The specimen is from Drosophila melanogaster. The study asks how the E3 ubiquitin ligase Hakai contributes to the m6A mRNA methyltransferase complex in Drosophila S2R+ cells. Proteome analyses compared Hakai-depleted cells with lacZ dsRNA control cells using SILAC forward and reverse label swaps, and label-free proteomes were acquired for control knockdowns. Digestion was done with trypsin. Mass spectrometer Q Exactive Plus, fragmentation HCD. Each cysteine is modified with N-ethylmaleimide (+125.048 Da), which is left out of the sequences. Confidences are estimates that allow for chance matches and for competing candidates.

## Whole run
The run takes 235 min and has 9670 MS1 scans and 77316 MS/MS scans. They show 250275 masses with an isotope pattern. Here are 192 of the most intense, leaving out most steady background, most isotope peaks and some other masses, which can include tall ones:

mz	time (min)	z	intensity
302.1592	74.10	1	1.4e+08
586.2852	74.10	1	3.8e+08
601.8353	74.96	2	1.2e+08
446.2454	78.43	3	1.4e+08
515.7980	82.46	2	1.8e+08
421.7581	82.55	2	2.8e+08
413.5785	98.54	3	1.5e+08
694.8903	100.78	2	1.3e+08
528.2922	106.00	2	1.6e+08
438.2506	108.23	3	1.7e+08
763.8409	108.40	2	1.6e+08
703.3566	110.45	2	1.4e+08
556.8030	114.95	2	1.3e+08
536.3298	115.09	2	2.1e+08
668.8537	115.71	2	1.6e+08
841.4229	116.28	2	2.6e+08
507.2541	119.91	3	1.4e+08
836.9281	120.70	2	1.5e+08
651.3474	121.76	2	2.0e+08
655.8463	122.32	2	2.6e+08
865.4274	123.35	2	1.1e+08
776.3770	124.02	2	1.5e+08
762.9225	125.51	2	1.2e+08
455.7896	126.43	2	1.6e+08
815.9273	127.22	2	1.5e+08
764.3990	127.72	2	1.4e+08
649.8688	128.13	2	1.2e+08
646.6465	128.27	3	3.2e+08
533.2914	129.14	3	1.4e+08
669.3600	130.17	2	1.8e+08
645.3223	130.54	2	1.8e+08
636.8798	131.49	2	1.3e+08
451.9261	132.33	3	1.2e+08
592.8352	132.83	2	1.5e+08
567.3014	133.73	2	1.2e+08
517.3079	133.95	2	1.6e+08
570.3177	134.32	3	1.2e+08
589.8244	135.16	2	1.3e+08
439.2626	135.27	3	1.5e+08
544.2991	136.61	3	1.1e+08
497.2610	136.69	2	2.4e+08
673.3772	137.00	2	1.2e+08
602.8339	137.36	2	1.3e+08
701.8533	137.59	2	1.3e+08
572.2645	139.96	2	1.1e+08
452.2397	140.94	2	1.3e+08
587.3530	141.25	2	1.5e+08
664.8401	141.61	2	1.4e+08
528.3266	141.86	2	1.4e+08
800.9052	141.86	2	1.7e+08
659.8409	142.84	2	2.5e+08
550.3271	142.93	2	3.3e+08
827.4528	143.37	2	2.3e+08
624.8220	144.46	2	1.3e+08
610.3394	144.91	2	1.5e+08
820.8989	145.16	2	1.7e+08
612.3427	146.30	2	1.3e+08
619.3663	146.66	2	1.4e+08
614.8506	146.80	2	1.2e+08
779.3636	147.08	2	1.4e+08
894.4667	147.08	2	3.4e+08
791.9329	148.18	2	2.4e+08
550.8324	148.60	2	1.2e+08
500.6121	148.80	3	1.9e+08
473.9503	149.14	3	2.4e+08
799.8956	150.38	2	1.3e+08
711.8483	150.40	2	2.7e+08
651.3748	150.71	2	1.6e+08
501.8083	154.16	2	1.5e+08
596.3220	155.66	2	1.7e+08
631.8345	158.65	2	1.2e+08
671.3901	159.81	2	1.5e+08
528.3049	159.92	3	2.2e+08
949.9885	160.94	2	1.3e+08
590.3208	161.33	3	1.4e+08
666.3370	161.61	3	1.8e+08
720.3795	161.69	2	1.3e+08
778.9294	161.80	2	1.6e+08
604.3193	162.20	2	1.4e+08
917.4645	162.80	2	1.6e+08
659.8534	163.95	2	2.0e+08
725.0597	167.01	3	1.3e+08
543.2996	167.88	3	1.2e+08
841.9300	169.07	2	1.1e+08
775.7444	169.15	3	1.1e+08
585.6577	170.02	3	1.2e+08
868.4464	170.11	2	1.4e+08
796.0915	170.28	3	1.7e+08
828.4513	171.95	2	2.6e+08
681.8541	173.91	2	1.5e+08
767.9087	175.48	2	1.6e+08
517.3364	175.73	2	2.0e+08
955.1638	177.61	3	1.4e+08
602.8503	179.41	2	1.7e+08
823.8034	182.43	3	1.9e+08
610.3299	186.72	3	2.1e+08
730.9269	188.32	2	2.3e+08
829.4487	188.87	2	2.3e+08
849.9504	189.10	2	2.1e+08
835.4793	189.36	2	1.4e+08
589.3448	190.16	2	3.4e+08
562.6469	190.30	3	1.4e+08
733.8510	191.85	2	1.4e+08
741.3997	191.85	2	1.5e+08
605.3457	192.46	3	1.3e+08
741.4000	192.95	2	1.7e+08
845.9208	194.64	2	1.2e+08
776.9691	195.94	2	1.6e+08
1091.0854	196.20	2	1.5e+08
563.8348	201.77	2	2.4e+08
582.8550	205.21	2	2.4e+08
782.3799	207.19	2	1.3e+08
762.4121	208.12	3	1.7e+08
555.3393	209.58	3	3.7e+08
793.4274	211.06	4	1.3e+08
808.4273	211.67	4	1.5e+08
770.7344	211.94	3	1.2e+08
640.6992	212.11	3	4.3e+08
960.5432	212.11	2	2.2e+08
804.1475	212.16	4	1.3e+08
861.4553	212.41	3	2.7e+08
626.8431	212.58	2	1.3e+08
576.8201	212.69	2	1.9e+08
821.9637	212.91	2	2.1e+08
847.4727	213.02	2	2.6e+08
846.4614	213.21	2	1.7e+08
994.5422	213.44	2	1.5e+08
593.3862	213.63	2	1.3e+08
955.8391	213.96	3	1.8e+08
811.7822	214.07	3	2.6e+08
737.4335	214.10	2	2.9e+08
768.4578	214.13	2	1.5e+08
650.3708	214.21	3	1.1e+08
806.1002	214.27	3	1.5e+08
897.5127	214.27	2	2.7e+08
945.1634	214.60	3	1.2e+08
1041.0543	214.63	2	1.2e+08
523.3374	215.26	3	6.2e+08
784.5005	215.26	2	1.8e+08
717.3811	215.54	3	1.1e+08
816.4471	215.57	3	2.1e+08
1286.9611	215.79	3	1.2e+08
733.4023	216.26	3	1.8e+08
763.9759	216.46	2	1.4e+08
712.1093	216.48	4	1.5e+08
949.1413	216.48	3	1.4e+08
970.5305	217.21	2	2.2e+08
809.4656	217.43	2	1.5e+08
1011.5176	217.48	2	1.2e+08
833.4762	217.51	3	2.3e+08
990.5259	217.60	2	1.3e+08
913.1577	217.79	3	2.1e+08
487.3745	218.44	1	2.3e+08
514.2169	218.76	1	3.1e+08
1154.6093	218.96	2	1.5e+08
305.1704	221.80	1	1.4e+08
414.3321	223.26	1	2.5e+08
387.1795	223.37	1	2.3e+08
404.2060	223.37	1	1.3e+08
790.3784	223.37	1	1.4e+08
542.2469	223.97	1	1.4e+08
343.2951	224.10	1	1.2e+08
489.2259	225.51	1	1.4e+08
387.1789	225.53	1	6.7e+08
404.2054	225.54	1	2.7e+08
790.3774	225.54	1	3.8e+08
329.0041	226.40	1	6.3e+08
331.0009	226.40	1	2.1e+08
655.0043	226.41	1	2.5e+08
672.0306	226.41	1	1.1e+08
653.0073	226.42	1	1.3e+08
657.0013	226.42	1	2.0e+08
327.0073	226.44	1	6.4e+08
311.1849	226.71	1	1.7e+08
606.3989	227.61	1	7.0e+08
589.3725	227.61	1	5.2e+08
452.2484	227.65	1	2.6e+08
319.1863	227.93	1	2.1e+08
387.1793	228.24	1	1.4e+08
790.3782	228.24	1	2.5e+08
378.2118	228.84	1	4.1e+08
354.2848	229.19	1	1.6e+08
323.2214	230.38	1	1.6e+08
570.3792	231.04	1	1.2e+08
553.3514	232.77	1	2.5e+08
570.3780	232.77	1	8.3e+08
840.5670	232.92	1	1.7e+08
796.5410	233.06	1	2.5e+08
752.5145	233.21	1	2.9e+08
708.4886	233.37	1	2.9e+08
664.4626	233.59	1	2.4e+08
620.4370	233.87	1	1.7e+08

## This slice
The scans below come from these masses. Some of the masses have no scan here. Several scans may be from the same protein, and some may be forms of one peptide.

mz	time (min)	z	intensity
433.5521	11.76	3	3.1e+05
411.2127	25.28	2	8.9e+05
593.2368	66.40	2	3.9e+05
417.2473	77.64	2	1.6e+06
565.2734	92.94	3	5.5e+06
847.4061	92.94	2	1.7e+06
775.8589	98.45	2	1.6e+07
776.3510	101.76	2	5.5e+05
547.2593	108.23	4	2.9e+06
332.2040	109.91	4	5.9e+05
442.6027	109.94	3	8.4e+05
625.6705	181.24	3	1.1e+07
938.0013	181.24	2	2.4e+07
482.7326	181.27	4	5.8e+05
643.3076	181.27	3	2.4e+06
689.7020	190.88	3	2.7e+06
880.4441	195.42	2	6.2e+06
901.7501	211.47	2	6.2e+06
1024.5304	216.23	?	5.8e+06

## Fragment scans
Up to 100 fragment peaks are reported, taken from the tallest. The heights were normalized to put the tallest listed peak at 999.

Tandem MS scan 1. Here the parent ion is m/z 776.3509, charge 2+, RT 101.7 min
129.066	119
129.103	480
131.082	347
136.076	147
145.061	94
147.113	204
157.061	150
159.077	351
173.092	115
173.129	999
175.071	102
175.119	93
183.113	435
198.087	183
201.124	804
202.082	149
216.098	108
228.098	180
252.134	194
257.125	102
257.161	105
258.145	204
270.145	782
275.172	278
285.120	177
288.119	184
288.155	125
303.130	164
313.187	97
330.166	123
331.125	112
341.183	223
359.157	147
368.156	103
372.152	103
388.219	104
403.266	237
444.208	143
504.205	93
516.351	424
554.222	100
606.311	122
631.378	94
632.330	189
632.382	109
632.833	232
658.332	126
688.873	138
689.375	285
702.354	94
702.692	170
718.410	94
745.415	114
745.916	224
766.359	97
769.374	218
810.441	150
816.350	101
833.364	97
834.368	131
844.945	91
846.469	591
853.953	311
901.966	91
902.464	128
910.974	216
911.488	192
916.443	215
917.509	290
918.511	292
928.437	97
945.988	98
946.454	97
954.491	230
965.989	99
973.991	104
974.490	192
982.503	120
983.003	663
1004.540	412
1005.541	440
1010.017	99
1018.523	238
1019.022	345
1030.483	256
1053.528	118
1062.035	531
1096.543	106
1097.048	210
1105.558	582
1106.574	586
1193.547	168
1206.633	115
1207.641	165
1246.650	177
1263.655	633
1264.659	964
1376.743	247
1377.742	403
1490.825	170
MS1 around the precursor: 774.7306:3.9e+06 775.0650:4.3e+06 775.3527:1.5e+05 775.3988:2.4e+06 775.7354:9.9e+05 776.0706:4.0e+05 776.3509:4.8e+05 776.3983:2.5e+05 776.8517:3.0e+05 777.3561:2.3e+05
Labelled peaks:
- 147.113: y1 +K
- 606.311: y6
- 769.374: y7 +Y
- 916.443: y8 +F
- 1030.483: y9 +N
- 1193.547: y10 +Y
- 173.092: b2 +AT
- 288.119: b3 +D
- 359.157: b4 +A
- 129.103: y1-H2O
- 201.124: y2-NH3
- 330.166: y3-NH3
- 504.205: b5-H2O
- 136.076: Imm-Y
Leading candidate: ATDAYNFYTTGQ[+0.9840]AK
Confidence: moderate, 70%
Runners-up: none in contention

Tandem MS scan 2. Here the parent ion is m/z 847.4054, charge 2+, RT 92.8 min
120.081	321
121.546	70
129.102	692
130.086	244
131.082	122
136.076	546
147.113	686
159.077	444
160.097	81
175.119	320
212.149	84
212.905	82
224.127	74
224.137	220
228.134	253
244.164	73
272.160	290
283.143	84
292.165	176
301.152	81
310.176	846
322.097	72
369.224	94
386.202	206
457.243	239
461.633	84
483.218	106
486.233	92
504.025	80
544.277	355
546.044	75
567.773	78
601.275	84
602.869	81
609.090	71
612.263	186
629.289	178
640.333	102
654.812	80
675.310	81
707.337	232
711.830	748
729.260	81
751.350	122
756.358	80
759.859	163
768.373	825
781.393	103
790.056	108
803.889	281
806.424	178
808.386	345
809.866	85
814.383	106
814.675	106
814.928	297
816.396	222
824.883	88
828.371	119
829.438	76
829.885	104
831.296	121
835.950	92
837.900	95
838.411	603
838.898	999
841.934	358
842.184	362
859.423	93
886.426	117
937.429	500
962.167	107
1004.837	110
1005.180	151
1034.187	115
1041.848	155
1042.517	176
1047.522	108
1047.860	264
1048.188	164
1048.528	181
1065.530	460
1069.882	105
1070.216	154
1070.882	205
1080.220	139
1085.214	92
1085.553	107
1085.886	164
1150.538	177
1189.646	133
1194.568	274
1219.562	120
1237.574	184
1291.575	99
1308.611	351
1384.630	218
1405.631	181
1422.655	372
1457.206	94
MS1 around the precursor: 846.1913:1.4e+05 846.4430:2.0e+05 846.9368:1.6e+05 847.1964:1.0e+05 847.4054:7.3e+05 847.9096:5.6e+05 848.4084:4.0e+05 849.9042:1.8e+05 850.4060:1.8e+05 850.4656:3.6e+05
Labelled peaks:
- 147.113: y1 +K
- 310.176: y2 +Y
- 457.243: y3 +F
- 544.277: y4 +S
- 707.337: y5 +Y
- 808.386: y6 +T
- 937.429: y7 +E
- 1065.530: y8 +K
- 1194.568: y9 +E
- 1308.611: y10 +N
- 654.812: y10²⁺
- 1422.655: y11 +N
- 711.830: y11²⁺
- 768.373: y12²⁺ +L
- 803.889: y13²⁺ +A
- 159.077: b2 +SA
- 272.160: b3 +L
- 386.202: b4 +N
- 629.289: b6 +NE
- 886.426: b8 +KE
- 1150.538: b10 +TY
- 1237.574: b11 +S
- 1384.630: b12 +F
- 129.102: y1-H2O
- 130.086: y1-NH3
- 292.165: y2-H2O
- 1047.522: y8-H2O
- 1291.575: y10-NH3
- 1405.631: y11-NH3
- 759.859: y12-NH3²⁺
- 483.218: b5-NH3
- 612.263: b6-NH3
- 1219.562: b11-H2O
- 131.082: a2
- 244.164: a3
- 838.898: precursor-NH3²⁺
- 228.134: internal LN
- 486.233: internal NNEK
- 120.081: Imm-F
- 136.076: Imm-Y
Leading candidate: SALNNEKETYSFYK
Confidence: very strong, 99%
Runners-up: none in contention

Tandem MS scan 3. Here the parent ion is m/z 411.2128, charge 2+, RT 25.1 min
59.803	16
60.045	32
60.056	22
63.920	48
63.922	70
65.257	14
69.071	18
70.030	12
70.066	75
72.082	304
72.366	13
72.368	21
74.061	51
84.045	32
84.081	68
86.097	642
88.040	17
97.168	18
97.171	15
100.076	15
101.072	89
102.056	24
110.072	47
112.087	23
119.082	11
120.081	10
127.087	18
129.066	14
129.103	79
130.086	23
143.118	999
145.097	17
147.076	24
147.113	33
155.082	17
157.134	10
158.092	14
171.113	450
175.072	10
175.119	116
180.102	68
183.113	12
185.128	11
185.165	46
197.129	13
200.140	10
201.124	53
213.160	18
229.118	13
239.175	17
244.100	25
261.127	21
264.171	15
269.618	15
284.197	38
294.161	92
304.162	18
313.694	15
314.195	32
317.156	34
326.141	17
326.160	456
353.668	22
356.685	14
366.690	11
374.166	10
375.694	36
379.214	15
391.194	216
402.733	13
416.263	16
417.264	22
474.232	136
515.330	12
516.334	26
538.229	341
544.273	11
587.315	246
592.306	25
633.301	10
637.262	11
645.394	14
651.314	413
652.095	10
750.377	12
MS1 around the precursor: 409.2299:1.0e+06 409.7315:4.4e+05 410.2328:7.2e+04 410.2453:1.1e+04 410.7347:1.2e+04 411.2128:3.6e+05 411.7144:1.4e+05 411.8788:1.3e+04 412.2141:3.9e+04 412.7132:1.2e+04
Labelled peaks:
- 175.119: y1 +R
- 304.162: y2 +E
- 391.194: y3 +S
- 538.229: y4 +M[+15.9949]
- 269.618: y4²⁺
- 651.314: y5 +I
- 326.160: y5²⁺
- 750.377: y6 +V
- 375.694: y6²⁺
- 171.113: b2 +AV
- 284.197: b3 +I
- 158.092: y1-NH3
- 374.166: y3-NH3
- 474.232: y4-CH4SO
- 587.315: y5-CH4SO
- 633.301: y5-H2O
- 294.161: y5-CH4SO²⁺
- 317.156: y5-H2O²⁺
- 366.690: y6-H2O²⁺
- 143.118: a2
- 379.214: precursor-CH4SO²⁺
- 185.165: internal VI-CO
- 213.160: internal VI
- 261.127: internal IM[+15.9949]
- 60.045: Imm-S
- 72.082: Imm-V
- 84.045: Imm-E-H2O
- 86.097: Imm-L/I
- 102.056: Imm-E
- 112.087: Imm-R-NH3
Leading candidate: AVIM[+15.9949]SER
Confidence: very strong, 99%
Runners-up: none in contention

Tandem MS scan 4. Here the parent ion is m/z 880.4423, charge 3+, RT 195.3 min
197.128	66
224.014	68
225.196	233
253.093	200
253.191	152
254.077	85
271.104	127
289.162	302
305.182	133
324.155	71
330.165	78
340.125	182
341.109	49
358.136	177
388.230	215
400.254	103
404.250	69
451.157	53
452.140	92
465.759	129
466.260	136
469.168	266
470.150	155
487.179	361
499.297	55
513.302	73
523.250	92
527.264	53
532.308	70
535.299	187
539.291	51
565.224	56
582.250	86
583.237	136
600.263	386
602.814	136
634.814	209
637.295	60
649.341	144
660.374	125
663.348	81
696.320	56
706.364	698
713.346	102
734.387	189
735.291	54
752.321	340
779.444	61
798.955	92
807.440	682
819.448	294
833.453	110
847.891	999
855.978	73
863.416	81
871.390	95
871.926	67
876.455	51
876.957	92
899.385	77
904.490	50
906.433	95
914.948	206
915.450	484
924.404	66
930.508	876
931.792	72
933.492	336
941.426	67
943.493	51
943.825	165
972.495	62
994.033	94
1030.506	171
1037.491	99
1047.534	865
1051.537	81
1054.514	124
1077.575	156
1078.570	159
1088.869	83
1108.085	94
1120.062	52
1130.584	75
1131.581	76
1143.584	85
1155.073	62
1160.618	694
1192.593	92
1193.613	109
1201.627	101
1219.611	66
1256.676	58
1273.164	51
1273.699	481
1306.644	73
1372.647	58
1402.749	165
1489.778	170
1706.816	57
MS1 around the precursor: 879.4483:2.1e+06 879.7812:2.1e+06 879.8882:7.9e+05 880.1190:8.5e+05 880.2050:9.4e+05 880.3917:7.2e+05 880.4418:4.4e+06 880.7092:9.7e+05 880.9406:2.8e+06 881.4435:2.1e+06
Labelled peaks:
- 1160.618: y10
- 649.341: y11²⁺ +H
- 972.495: y8-H2O
- 1143.584: y10-NH3
- 819.448: b7-H2O
Leading candidate: LN[+0.9840]LKYFGDKDM[+15.9949]HVALSYHLMAR
Confidence: very weak, 15%
Runners-up: LNLKYFGDKDM[+15.9949]HVALSYHLMAR with an M+1 precursor, very weak, 10%; DGGVQQFENSGLLTLRITDEAYGR, very weak, 5%

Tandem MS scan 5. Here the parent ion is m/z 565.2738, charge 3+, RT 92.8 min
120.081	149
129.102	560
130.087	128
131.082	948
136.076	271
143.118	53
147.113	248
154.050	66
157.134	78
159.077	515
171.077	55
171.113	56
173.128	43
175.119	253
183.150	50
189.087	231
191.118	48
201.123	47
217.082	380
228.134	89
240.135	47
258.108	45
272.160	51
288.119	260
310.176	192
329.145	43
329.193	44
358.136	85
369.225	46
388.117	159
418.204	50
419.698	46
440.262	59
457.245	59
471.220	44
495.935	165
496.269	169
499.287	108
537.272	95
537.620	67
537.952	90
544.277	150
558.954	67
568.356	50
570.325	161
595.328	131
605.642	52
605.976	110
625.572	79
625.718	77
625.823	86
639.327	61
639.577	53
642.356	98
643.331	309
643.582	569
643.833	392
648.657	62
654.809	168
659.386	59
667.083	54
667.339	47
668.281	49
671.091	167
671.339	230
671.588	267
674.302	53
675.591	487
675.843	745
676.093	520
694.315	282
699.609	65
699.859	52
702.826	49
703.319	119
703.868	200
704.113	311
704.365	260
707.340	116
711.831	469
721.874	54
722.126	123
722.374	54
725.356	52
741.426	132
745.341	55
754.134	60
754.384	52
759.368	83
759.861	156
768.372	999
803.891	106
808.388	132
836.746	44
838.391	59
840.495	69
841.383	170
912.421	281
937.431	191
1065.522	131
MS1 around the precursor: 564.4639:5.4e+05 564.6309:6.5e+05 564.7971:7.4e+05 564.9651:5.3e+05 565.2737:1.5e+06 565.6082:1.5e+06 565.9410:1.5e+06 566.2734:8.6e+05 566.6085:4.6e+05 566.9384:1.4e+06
The same neutral mass as scan 2, at another charge and at about the same time. Recurring here: that scan's y5, y6, y7, y8, y10²⁺, y11²⁺, y12²⁺ and y13²⁺.
Labelled peaks:
- 147.113: y1 +K
- 310.176: y2 +Y
- 457.245: y3 +F
- 544.277: y4 +S
- 707.340: y5 +Y
- 808.388: y6 +T
- 937.431: y7 +E
- 1065.522: y8 +K
- 654.809: y10²⁺ +NE
- 711.831: y11²⁺ +N
- 768.372: y12²⁺ +L
- 803.891: y13²⁺ +A
- 159.077: b2 +SA
- 272.160: b3 +L
- 129.102: y1-H2O
- 130.087: y1-NH3
- 702.826: y11-H2O²⁺
- 703.319: y11-NH3²⁺
- 759.368: y12-H2O²⁺
- 759.861: y12-NH3²⁺
- 131.082: a2
- 358.136: internal NNE
- 471.220: internal LNNE
- 120.081: Imm-F
- 136.076: Imm-Y
Leading candidate: SALNNEKETYSFYK
Confidence: very strong, 99%
Runners-up: none in contention

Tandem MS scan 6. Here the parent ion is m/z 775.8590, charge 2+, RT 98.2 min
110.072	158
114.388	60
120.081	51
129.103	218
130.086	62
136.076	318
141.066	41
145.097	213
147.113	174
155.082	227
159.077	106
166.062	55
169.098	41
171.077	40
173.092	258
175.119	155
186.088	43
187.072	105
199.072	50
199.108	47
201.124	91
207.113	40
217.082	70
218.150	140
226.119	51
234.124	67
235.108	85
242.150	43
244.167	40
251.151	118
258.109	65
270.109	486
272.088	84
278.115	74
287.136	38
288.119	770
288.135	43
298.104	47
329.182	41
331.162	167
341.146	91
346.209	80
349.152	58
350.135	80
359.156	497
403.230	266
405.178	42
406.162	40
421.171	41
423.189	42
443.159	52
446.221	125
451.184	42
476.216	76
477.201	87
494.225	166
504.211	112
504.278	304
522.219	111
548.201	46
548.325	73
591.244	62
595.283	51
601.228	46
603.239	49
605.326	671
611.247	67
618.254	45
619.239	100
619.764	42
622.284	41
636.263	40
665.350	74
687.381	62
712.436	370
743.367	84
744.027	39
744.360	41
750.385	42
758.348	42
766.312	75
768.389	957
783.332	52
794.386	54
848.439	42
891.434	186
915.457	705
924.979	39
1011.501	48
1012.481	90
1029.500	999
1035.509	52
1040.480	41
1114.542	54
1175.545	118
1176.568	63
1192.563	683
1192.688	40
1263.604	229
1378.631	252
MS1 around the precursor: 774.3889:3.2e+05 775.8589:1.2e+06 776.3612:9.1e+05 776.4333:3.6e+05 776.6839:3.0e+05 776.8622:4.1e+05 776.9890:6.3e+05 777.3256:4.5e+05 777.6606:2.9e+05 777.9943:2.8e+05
Labelled peaks:
- 147.113: y1 +K
- 218.150: y2 +A
- 346.209: y3 +Q
- 403.230: y4 +G
- 504.278: y5 +T
- 605.326: y6 +T
- 768.389: y7 +Y
- 915.457: y8 +F
- 1029.500: y9 +N
- 1192.563: y10 +Y
- 1263.604: y11 +A
- 1378.631: y12 +D
- 173.092: b2 +AT
- 288.119: b3 +D
- 359.156: b4 +A
- 522.219: b5 +Y
- 636.263: b6 +N
- 783.332: b7 +F
- 129.103: y1-H2O
- 130.086: y1-NH3
- 201.124: y2-NH3
- 329.182: y3-NH3
- 750.385: y7-H2O
- 1012.481: y9-NH3
- 1175.545: y10-NH3
- 155.082: b2-H2O
- 270.109: b3-H2O
- 341.146: b4-H2O
- 504.211: b5-H2O
- 618.254: b6-H2O
- 619.239: b6-NH3
- 145.097: a2
- 331.162: a4
- 494.225: a5
- 141.066: internal TG-H2O
- 159.077: internal TG
- 186.088: internal GQ
- 187.072: internal DA
- 199.072: internal TD-H2O
- 207.113: internal AY-CO
- 217.082: internal TD
- 235.108: internal AY
- 278.115: internal YN
- 287.136: internal TGQ
- 349.152: internal AYN
- 350.135: internal DAY
- 423.189: internal YTTG
- 451.184: internal TDAY
- 120.081: Imm-F
- 136.076: Imm-Y
Leading candidate: ATDAYNFYTTGQAK
Confidence: very strong, 99%
Runners-up: none in contention

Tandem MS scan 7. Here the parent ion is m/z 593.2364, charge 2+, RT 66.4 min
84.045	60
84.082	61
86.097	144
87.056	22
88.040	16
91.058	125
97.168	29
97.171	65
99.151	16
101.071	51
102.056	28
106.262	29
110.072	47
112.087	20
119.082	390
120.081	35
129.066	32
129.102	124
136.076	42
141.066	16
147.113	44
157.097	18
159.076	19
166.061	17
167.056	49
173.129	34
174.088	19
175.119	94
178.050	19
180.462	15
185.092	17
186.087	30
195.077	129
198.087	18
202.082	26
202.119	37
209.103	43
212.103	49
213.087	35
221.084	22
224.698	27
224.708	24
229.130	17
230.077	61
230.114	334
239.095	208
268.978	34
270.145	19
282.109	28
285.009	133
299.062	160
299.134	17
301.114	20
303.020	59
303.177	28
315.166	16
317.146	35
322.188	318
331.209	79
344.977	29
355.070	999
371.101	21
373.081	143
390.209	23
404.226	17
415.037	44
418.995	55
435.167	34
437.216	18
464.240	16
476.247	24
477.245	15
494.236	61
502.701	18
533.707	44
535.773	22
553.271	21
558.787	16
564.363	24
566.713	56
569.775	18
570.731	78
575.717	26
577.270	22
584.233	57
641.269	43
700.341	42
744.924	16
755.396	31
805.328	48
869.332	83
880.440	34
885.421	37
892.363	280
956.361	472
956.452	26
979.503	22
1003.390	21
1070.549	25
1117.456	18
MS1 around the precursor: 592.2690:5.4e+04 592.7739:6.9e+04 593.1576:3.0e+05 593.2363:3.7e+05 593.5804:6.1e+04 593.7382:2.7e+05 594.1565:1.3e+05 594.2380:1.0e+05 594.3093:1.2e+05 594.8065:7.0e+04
Labelled peaks:
- 175.119: y1 +R
- 322.188: y2 +F
- 437.216: y3 +D
- 494.236: y4 +G
- 641.269: y5 +M[+15.9949]
- 869.332: y6 +C
- 435.167: y6²⁺
- 956.361: y7 +S
- 230.114: b2 +TQ
- 317.146: b3 +S
- 577.270: y5-CH4SO
- 805.328: y6-CH4SO
- 892.363: y7-CH4SO
- 533.707: y8-H2O²⁺
- 212.103: b2-H2O
- 213.087: b2-NH3
- 299.134: b3-H2O
- 202.119: a2
- 584.233: precursor-H2O²⁺
- 84.045: Imm-Q-NH3
- 88.040: Imm-D
- 101.071: Imm-Q
- 112.087: Imm-R-NH3
- 120.081: Imm-F
Leading candidate: TQSCM[+15.9949]GDFR
Confidence: very strong, 99%
Runners-up: none in contention

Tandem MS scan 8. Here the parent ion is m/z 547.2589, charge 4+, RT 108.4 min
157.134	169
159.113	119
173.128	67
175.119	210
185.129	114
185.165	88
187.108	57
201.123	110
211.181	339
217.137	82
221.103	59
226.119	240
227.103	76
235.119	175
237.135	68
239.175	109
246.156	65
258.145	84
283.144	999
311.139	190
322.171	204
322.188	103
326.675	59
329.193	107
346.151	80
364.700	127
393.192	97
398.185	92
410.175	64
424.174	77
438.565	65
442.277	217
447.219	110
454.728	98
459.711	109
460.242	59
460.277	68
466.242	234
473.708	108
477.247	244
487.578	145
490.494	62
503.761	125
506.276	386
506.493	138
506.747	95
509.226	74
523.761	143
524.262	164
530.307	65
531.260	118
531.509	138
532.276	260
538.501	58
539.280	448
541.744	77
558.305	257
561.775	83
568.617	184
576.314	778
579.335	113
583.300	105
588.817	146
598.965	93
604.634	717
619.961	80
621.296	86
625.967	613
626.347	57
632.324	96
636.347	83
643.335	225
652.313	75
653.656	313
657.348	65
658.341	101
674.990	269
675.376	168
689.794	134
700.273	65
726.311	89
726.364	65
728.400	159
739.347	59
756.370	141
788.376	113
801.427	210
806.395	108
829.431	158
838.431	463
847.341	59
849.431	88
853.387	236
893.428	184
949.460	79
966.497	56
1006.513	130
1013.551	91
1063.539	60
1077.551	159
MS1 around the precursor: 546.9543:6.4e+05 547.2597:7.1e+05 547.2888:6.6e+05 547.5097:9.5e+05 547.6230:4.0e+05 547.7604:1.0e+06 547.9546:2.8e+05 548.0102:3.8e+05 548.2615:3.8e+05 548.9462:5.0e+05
Labelled peaks:
- 175.119: y1 +R
- 246.156: y2 +A
- 393.192: y3 +M[+15.9949]
- 506.276: y4 +L
- 643.335: y5 +H
- 322.171: y5²⁺
- 806.395: y6 +Y
- 893.428: y7 +S
- 447.219: y7²⁺
- 1006.513: y8 +L
- 503.761: y8²⁺
- 1077.551: y9 +A
- 539.280: y9²⁺
- 588.817: y10²⁺ +V
- 657.348: y11²⁺ +H
- 438.565: y11³⁺
- 487.578: y12³⁺ +M[+15.9949]
- 788.376: y13²⁺ +D
- 568.617: y14³⁺ +K
- 625.967: y16³⁺ +GD
- 674.990: y17³⁺ +F
- 506.493: y17⁴⁺
- 311.139: b2 +YF
- 726.311: b6
- 329.193: y3-CH4SO
- 442.277: y4-CH4SO
- 579.335: y5-CH4SO
- 829.431: y7-CH4SO
- 1013.551: y9-CH4SO
- 756.370: y13-CH4SO²⁺
- 283.144: a2
- 531.260: precursor-CH4SO⁴⁺
- 398.185: internal HLM[+15.9949]
- 506.747: y17⁴⁺ isotope
- 531.509: precursor-CH4SO⁴⁺ isotope
Leading candidate: YFGDKDM[+15.9949]HVALSYHLM[+15.9949]AR
Confidence: very strong, 99%
Runners-up: none in contention

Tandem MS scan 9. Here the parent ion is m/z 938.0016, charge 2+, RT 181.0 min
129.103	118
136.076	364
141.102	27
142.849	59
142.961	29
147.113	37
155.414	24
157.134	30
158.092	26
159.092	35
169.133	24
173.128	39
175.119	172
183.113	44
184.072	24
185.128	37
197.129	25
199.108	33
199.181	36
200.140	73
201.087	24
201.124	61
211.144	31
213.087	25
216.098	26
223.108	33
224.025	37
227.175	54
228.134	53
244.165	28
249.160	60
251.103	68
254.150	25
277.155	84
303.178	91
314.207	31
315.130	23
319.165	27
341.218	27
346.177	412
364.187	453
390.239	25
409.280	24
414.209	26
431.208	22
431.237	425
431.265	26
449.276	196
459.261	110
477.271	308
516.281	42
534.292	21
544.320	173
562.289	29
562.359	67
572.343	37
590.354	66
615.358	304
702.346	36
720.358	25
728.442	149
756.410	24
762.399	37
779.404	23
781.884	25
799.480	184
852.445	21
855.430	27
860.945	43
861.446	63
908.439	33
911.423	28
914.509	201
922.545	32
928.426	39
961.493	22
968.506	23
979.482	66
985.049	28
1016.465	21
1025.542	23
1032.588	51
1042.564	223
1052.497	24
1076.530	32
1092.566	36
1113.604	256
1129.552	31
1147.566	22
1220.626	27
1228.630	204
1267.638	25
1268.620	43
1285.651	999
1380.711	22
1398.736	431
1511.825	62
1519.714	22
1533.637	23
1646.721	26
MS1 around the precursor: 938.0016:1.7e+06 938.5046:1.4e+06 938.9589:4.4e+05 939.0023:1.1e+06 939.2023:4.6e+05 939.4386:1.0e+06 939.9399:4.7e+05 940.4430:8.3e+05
Labelled peaks:
- 175.119: y1 +R
- 303.178: y2 +Q
- 431.237: y3 +Q
- 544.320: y4 +I
- 615.358: y5 +A
- 728.442: y6 +L
- 799.480: y7 +A
- 914.509: y8 +D
- 1042.564: y9 +Q
- 1113.604: y10 +A
- 1228.630: y11 +D
- 1285.651: y12 +G
- 1398.736: y13 +L
- 1511.825: y14 +L
- 756.410: y14²⁺
- 201.124: b2 +LS
- 364.187: b3 +Y
- 477.271: b4 +L
- 590.354: b5 +L
- 762.399: b7 +GD
- 961.493: b9 +AQ
- 1076.530: b10 +D
- 1147.566: b11 +A
- 158.092: y1-NH3
- 414.209: y3-NH3
- 1025.542: y9-NH3
- 1267.638: y12-H2O
- 1268.620: y12-NH3
- 183.113: b2-H2O
- 346.177: b3-H2O
- 459.261: b4-H2O
- 572.343: b5-H2O
- 1129.552: b11-H2O
- 173.128: a2
- 449.276: a4
- 562.359: a5
- 157.134: internal AL-CO
- 185.128: internal AL
- 199.181: internal LL-CO
- 223.108: internal SY-CO
- 227.175: internal LL
- 249.160: internal YL-CO
- 251.103: internal SY
- 277.155: internal YL
- 315.130: internal DAQ
- 390.239: internal YLL
- 136.076: Imm-Y
Leading candidate: LSYLLGDAQDALAIQQR
Confidence: very strong, 99%
Runners-up: none in contention

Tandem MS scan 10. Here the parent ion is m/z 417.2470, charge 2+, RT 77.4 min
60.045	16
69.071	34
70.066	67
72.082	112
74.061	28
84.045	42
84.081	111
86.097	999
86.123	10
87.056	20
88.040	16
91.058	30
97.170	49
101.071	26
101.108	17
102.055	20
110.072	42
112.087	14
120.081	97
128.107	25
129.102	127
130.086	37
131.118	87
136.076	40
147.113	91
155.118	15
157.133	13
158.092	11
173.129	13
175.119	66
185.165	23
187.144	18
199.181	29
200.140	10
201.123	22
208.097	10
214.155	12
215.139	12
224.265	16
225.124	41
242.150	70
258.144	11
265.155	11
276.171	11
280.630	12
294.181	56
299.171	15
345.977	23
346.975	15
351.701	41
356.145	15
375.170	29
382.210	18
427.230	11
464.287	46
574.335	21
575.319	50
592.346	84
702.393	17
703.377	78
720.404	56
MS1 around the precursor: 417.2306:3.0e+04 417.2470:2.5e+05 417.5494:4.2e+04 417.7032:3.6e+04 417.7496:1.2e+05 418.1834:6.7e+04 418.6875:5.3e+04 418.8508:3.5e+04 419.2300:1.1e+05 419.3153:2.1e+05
Labelled peaks:
- 147.113: y1 +K
- 294.181: y2 +F
- 464.287: y4 +GL
- 592.346: y5 +Q
- 720.404: y6 +Q
- 242.150: b2 +IQ
- 427.230: b4 +QG
- 129.102: y1-H2O
- 130.086: y1-NH3
- 276.171: y2-H2O
- 575.319: y5-NH3
- 703.377: y6-NH3
- 225.124: b2-NH3
- 214.155: a2
- 299.171: internal QGL
- 84.045: Imm-Q-NH3
- 84.081: Imm-K-NH3
- 86.097: Imm-L/I
- 101.071: Imm-Q
- 101.108: Imm-K
- 120.081: Imm-F
Leading candidate: IQQGLFK
Confidence: very strong, 99%
Runners-up: none in contention

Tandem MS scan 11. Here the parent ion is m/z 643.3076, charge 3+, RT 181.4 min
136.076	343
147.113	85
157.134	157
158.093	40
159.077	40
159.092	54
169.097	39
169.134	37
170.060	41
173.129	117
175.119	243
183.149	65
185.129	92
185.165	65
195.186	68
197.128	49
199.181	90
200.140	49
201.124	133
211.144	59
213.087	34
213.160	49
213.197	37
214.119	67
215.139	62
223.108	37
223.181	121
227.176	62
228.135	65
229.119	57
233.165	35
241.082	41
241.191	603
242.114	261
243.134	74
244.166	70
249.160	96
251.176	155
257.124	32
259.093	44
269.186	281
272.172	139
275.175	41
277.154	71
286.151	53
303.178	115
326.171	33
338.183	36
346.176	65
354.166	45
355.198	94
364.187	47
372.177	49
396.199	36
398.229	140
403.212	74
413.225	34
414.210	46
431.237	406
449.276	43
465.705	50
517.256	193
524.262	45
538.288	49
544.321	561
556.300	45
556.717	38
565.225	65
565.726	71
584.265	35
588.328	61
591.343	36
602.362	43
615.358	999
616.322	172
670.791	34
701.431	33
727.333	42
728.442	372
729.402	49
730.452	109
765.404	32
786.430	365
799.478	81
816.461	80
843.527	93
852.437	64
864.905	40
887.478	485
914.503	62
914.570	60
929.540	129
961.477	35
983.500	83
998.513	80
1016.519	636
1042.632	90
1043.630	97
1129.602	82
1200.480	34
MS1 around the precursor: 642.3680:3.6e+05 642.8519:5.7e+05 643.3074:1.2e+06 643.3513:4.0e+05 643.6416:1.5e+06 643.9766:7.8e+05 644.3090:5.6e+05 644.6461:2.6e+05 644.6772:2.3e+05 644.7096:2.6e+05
Relative to scan 9, this peptide measures about 52.91 Da heavier. The peaks in common include scan 9's y1, y2, y3, y4, y5, y6, y7 and y8. Moved by the same mass: that scan's b11 to 1200.480.
Labelled peaks:
- 175.119: y1 +R
- 303.178: y2 +Q
- 431.237: y3 +Q
- 544.321: y4 +I
- 615.358: y5 +A
- 728.442: y6 +L
- 799.478: y7 +A
- 914.503: y8 +D
- 201.124: b2 +LS
- 364.187: b3 +Y
- 1200.480: b11
- 158.093: y1-NH3
- 286.151: y2-NH3
- 413.225: y3-H2O
- 414.210: y3-NH3
- 346.176: b3-H2O
- 173.129: a2
- 136.076: Imm-Y
Leading candidate: LSYLLGDAQDALAIQQR with an iron(III) ion in place of three protons (+52.911 Da) (unlocalised)
Confidence: strong, 90%
Runners-up: none in contention

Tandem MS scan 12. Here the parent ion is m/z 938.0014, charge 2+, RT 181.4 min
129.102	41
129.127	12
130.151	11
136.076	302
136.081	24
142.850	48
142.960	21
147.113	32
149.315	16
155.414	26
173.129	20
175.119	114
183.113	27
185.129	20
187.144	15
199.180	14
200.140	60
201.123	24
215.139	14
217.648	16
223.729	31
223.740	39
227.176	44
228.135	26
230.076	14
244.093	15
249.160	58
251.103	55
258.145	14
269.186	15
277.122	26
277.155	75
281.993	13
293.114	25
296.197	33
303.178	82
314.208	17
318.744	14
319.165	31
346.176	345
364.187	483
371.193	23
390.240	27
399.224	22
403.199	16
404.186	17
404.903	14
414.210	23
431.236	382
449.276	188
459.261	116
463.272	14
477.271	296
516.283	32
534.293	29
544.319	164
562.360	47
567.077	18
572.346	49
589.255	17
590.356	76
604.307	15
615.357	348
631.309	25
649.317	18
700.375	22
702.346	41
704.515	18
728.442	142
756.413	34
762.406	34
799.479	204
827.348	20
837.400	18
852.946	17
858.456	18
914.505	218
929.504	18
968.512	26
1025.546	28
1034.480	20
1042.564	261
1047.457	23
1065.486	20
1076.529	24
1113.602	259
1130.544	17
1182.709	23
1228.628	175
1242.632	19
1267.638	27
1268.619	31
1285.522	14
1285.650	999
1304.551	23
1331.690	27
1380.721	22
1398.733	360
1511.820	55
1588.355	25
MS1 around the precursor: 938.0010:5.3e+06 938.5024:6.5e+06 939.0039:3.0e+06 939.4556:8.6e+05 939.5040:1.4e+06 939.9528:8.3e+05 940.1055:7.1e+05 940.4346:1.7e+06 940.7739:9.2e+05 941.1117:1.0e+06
Same precursor as scan 9 and at about the same time. Shared peaks include scan 9's y8, y9, y10, y11, y12, y13, y14 and y14²⁺.
Labelled peaks:
- 175.119: y1 +R
- 303.178: y2 +Q
- 431.236: y3 +Q
- 544.319: y4 +I
- 615.357: y5 +A
- 728.442: y6 +L
- 799.479: y7 +A
- 914.505: y8 +D
- 1042.564: y9 +Q
- 1113.602: y10 +A
- 1228.628: y11 +D
- 1285.650: y12 +G
- 1398.733: y13 +L
- 1511.820: y14 +L
- 756.413: y14²⁺
- 201.123: b2 +LS
- 364.187: b3 +Y
- 477.271: b4 +L
- 590.356: b5 +L
- 762.406: b7 +GD
- 1076.529: b10 +AQD
- 1331.690: b13 +ALA
- 414.210: y3-NH3
- 1025.546: y9-NH3
- 1267.638: y12-H2O
- 1268.619: y12-NH3
- 1380.721: y13-H2O
- 183.113: b2-H2O
- 346.176: b3-H2O
- 459.261: b4-H2O
- 572.346: b5-H2O
- 1130.544: b11-NH3
- 1242.632: b12-H2O
- 173.129: a2
- 449.276: a4
- 562.360: a5
- 185.129: internal AL
- 199.180: internal LL-CO
- 227.176: internal LL
- 244.093: internal QD
- 249.160: internal YL-CO
- 251.103: internal SY
- 277.155: internal YL
- 371.193: internal DALA
- 390.240: internal YLL
- 399.224: internal LLGD
- 136.076: Imm-Y
Leading candidate: LSYLLGDAQDALAIQQR
Confidence: very strong, 99%
Runners-up: none in contention

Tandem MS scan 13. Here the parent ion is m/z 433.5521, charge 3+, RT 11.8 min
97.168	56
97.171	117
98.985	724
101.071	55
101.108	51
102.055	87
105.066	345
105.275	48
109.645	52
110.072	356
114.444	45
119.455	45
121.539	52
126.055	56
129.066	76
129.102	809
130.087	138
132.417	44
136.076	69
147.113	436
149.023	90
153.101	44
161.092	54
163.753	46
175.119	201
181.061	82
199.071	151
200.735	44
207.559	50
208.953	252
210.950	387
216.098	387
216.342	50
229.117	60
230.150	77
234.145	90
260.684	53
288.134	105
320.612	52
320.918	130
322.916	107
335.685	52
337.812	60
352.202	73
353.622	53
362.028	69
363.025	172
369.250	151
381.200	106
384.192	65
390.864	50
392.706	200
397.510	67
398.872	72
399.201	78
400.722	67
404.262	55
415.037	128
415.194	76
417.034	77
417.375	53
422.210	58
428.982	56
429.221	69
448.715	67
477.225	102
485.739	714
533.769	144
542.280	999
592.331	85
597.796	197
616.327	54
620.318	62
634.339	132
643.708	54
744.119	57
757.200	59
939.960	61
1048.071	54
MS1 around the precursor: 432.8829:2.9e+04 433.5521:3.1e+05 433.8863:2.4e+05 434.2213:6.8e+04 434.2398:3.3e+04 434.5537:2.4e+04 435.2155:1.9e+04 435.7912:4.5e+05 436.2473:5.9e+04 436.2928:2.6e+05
Labelled peaks:
- 175.119: y1 +R
- 404.262: y3 +KT
- 335.685: y5²⁺ +HE
- 392.706: y6²⁺ +N
- 485.739: y8²⁺ +GE
- 542.280: y9²⁺ +L
- 216.098: b2 +SQ
- 384.192: y6-NH3²⁺
- 448.715: y7-NH3²⁺
- 477.225: y8-NH3²⁺
- 533.769: y9-NH3²⁺
- 597.796: y10-NH3²⁺
- 199.071: b2-NH3
- 101.071: Imm-Q
- 101.108: Imm-K
- 102.055: Imm-E
- 110.072: Imm-H
Leading candidate: SQLGENHEKTR
Confidence: strong, 85%
Runners-up: none in contention

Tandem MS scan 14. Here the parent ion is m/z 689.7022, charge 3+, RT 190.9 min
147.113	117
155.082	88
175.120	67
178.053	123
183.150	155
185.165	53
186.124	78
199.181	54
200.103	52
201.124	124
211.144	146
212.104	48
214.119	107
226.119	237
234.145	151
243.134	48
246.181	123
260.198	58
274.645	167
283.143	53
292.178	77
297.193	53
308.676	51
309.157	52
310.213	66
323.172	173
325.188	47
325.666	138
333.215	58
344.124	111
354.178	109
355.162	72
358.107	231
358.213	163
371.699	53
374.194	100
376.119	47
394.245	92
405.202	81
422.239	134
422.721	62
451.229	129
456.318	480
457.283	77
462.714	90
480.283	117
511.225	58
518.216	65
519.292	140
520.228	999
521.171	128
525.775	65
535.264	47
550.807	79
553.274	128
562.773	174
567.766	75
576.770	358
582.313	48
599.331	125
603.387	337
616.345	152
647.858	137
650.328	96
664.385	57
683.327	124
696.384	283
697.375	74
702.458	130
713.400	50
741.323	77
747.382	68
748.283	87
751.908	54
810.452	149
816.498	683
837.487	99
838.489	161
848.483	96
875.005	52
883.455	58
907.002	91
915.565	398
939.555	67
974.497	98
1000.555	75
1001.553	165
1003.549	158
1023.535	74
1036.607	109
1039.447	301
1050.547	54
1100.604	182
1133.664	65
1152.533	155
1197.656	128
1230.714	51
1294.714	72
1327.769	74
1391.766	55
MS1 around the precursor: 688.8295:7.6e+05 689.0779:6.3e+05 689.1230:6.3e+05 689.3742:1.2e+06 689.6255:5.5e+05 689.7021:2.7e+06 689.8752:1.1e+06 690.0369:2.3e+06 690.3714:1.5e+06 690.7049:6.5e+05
Labelled peaks:
- 147.113: y1 +K
- 246.181: y2 +V
- 456.318: y4 +PI
- 603.387: y5 +F
- 702.458: y6 +V
- 816.498: y7 +N
- 915.565: y8 +V
- 292.178: b2 +[+26.0157]-HK
- 405.202: b7²⁺
- 462.714: b8²⁺ +D
- 1039.447: b9 +D
- 520.228: b9²⁺
- 1152.533: b10 +I
- 576.770: b10²⁺
- 683.327: b12²⁺ +VN
- 511.225: b9-H2O²⁺
- 567.766: b10-H2O²⁺
- 310.213: internal PIV
- 358.213: internal FPI
- 457.283: internal VFPI
Leading candidate: [+26.0157]-HKPTFGDDDIVNVFPIVK
Confidence: strong, 85%
Runners-up: none in contention

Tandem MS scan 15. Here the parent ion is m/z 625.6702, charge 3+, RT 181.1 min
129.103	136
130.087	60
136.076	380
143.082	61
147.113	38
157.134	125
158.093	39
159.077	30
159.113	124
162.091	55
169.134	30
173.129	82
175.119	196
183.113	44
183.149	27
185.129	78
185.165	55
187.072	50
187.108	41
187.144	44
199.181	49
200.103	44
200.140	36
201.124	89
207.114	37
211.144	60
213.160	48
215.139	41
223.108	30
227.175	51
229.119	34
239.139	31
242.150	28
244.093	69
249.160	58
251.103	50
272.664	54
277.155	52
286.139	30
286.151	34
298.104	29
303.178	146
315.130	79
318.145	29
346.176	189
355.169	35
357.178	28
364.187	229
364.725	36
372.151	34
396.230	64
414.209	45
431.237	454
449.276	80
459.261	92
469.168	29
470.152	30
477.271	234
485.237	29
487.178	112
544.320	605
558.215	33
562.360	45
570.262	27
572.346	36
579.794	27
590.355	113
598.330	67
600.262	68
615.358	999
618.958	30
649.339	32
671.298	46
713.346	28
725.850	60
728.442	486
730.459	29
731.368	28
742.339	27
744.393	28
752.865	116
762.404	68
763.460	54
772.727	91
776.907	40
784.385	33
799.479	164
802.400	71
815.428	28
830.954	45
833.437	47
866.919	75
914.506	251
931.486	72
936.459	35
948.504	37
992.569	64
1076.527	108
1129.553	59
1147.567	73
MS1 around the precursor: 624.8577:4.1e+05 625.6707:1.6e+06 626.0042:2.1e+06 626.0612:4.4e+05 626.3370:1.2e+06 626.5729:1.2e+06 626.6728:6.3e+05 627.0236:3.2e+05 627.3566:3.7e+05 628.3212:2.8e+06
Same neutral mass as scan 9, at another charge and at about the same time. The peaks in common include scan 9's y1, y2, y3, y4, y5, y6, y7 and y8.
Labelled peaks:
- 175.119: y1 +R
- 303.178: y2 +Q
- 431.237: y3 +Q
- 544.320: y4 +I
- 272.664: y4²⁺
- 615.358: y5 +A
- 728.442: y6 +L
- 364.725: y6²⁺
- 799.479: y7 +A
- 914.506: y8 +D
- 201.124: b2 +LS
- 364.187: b3 +Y
- 477.271: b4 +L
- 590.355: b5 +L
- 762.404: b7 +GD
- 833.437: b8 +A
- 1076.527: b10 +QD
- 1147.567: b11 +A
- 158.093: y1-NH3
- 286.151: y2-NH3
- 414.209: y3-NH3
- 598.330: y5-NH3
- 183.113: b2-H2O
- 346.176: b3-H2O
- 459.261: b4-H2O
- 572.346: b5-H2O
- 744.393: b7-H2O
- 815.428: b8-H2O
- 1129.553: b11-H2O
- 173.129: a2
- 449.276: a4
- 562.360: a5
- 157.134: internal AL-CO
- 159.077: internal DA-CO
- 185.129: internal AL
- 187.072: internal DA
- 199.181: internal LL-CO
- 200.103: internal AQ
- 223.108: internal SY-CO
- 227.175: internal LL
- 242.150: internal IQ
- 244.093: internal QD
- 249.160: internal YL-CO
- 251.103: internal SY
- 277.155: internal YL
- 286.139: internal LGD
- 315.130: internal DAQ
- 357.178: internal LGDA
- 372.151: internal GDAQ
- 136.076: Imm-Y
Leading candidate: LSYLLGDAQDALAIQQR
Confidence: very strong, 99%
Runners-up: none in contention

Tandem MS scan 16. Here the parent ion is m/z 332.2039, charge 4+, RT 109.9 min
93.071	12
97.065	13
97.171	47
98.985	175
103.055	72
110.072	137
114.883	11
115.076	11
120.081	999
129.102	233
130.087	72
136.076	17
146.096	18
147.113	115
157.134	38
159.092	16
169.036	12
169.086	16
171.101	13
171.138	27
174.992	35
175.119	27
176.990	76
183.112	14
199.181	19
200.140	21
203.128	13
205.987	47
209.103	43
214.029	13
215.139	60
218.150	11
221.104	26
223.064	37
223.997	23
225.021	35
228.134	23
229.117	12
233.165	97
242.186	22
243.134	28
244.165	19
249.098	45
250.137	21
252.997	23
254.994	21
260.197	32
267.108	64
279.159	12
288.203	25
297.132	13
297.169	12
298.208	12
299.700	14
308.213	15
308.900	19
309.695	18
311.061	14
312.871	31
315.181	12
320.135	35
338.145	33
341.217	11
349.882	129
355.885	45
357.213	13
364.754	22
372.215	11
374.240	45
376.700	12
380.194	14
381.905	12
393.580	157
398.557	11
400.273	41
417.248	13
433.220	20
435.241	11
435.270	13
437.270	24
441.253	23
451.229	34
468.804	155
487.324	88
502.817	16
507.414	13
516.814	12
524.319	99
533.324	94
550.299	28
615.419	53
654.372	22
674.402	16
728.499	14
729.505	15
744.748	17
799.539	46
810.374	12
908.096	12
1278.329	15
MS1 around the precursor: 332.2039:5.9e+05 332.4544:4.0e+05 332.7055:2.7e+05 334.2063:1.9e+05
Labelled peaks:
- 147.113: y1 +K
- 260.197: y2 +L
- 374.240: y3 +N
- 487.324: y4 +L
- 244.165: y4²⁺
- 615.419: y5 +K
- 308.213: y5²⁺
- 728.499: y6 +L
- 364.754: y6²⁺
- 799.539: y7 +A
- 400.273: y7²⁺
- 468.804: y8²⁺ +H
- 312.871: y8³⁺
- 533.324: y9²⁺ +E
- 355.885: y9³⁺
- 393.580: y10³⁺ +I
- 129.102: y1-H2O
- 130.087: y1-NH3
- 242.186: y2-H2O
- 357.213: y3-NH3
- 299.700: y5-NH3²⁺
- 524.319: y9-H2O²⁺
- 233.165: a2
- 200.140: internal LN-CO
- 209.103: internal HA
- 215.139: internal IE-CO
- 228.134: internal LN
- 243.134: internal IE
- 249.098: internal EH-H2O
- 267.108: internal EH
- 320.135: internal EHA-H2O
- 338.145: internal EHA
- 341.217: internal LNL
- 380.194: internal IEH
- 451.229: internal IEHA
- 110.072: Imm-H
- 120.081: Imm-F
Leading candidate: FIEHALKLNLK
Confidence: very strong, 99%
Runners-up: none in contention

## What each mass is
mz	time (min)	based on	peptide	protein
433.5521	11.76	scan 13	SQLGENHEKTR	clu
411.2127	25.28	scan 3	AVIM[+15.9949]SER	clu
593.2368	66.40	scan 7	TQSCM[+15.9949]GDFR	clu
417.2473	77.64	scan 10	IQQGLFK	clu
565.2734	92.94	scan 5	SALNNEKETYSFYK	clu
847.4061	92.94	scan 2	SALNNEKETYSFYK	clu
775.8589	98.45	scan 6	ATDAYNFYTTGQAK	clu
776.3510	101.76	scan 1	ATDAYNFYTTGQ[+0.9840]AK (uncertain)	clu, if the peptide is right
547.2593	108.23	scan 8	YFGDKDM[+15.9949]HVALSYHLM[+15.9949]AR	clu
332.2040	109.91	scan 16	FIEHALKLNLK	clu
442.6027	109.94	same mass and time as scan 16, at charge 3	FIEHALKLNLK	clu
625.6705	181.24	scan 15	LSYLLGDAQDALAIQQR	clu
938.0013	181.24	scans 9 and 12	LSYLLGDAQDALAIQQR	clu
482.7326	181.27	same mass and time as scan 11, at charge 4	LSYLLGDAQDALAIQQR, carrying an iron(III) ion in place of three protons (+52.911 Da) at an undetermined site	clu
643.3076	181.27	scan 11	LSYLLGDAQDALAIQQR with an iron(III) ion in place of three protons (+52.911 Da); the site is not settled	clu
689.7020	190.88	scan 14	[+26.0157]-HKPTFGDDDIVNVFPIVK	clu
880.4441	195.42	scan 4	LN[+0.9840]LKYFGDKDM[+15.9949]HVALSYHLMAR (only a guess)	clu, if the peptide is right
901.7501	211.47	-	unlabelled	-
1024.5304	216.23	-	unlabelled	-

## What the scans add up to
- Scans 2, 3, 5, 6, 7, 8, 9, 10, 11, 12, 13, 14, 15 and 16: 10 peptides of Protein clueless (clu, A1ZAB5). These scans cover residues 1077-1094, 1100-1120, 1154-1177 and 1251-1313 of its 1448 residues. Scans 1 and 4 may belong here too.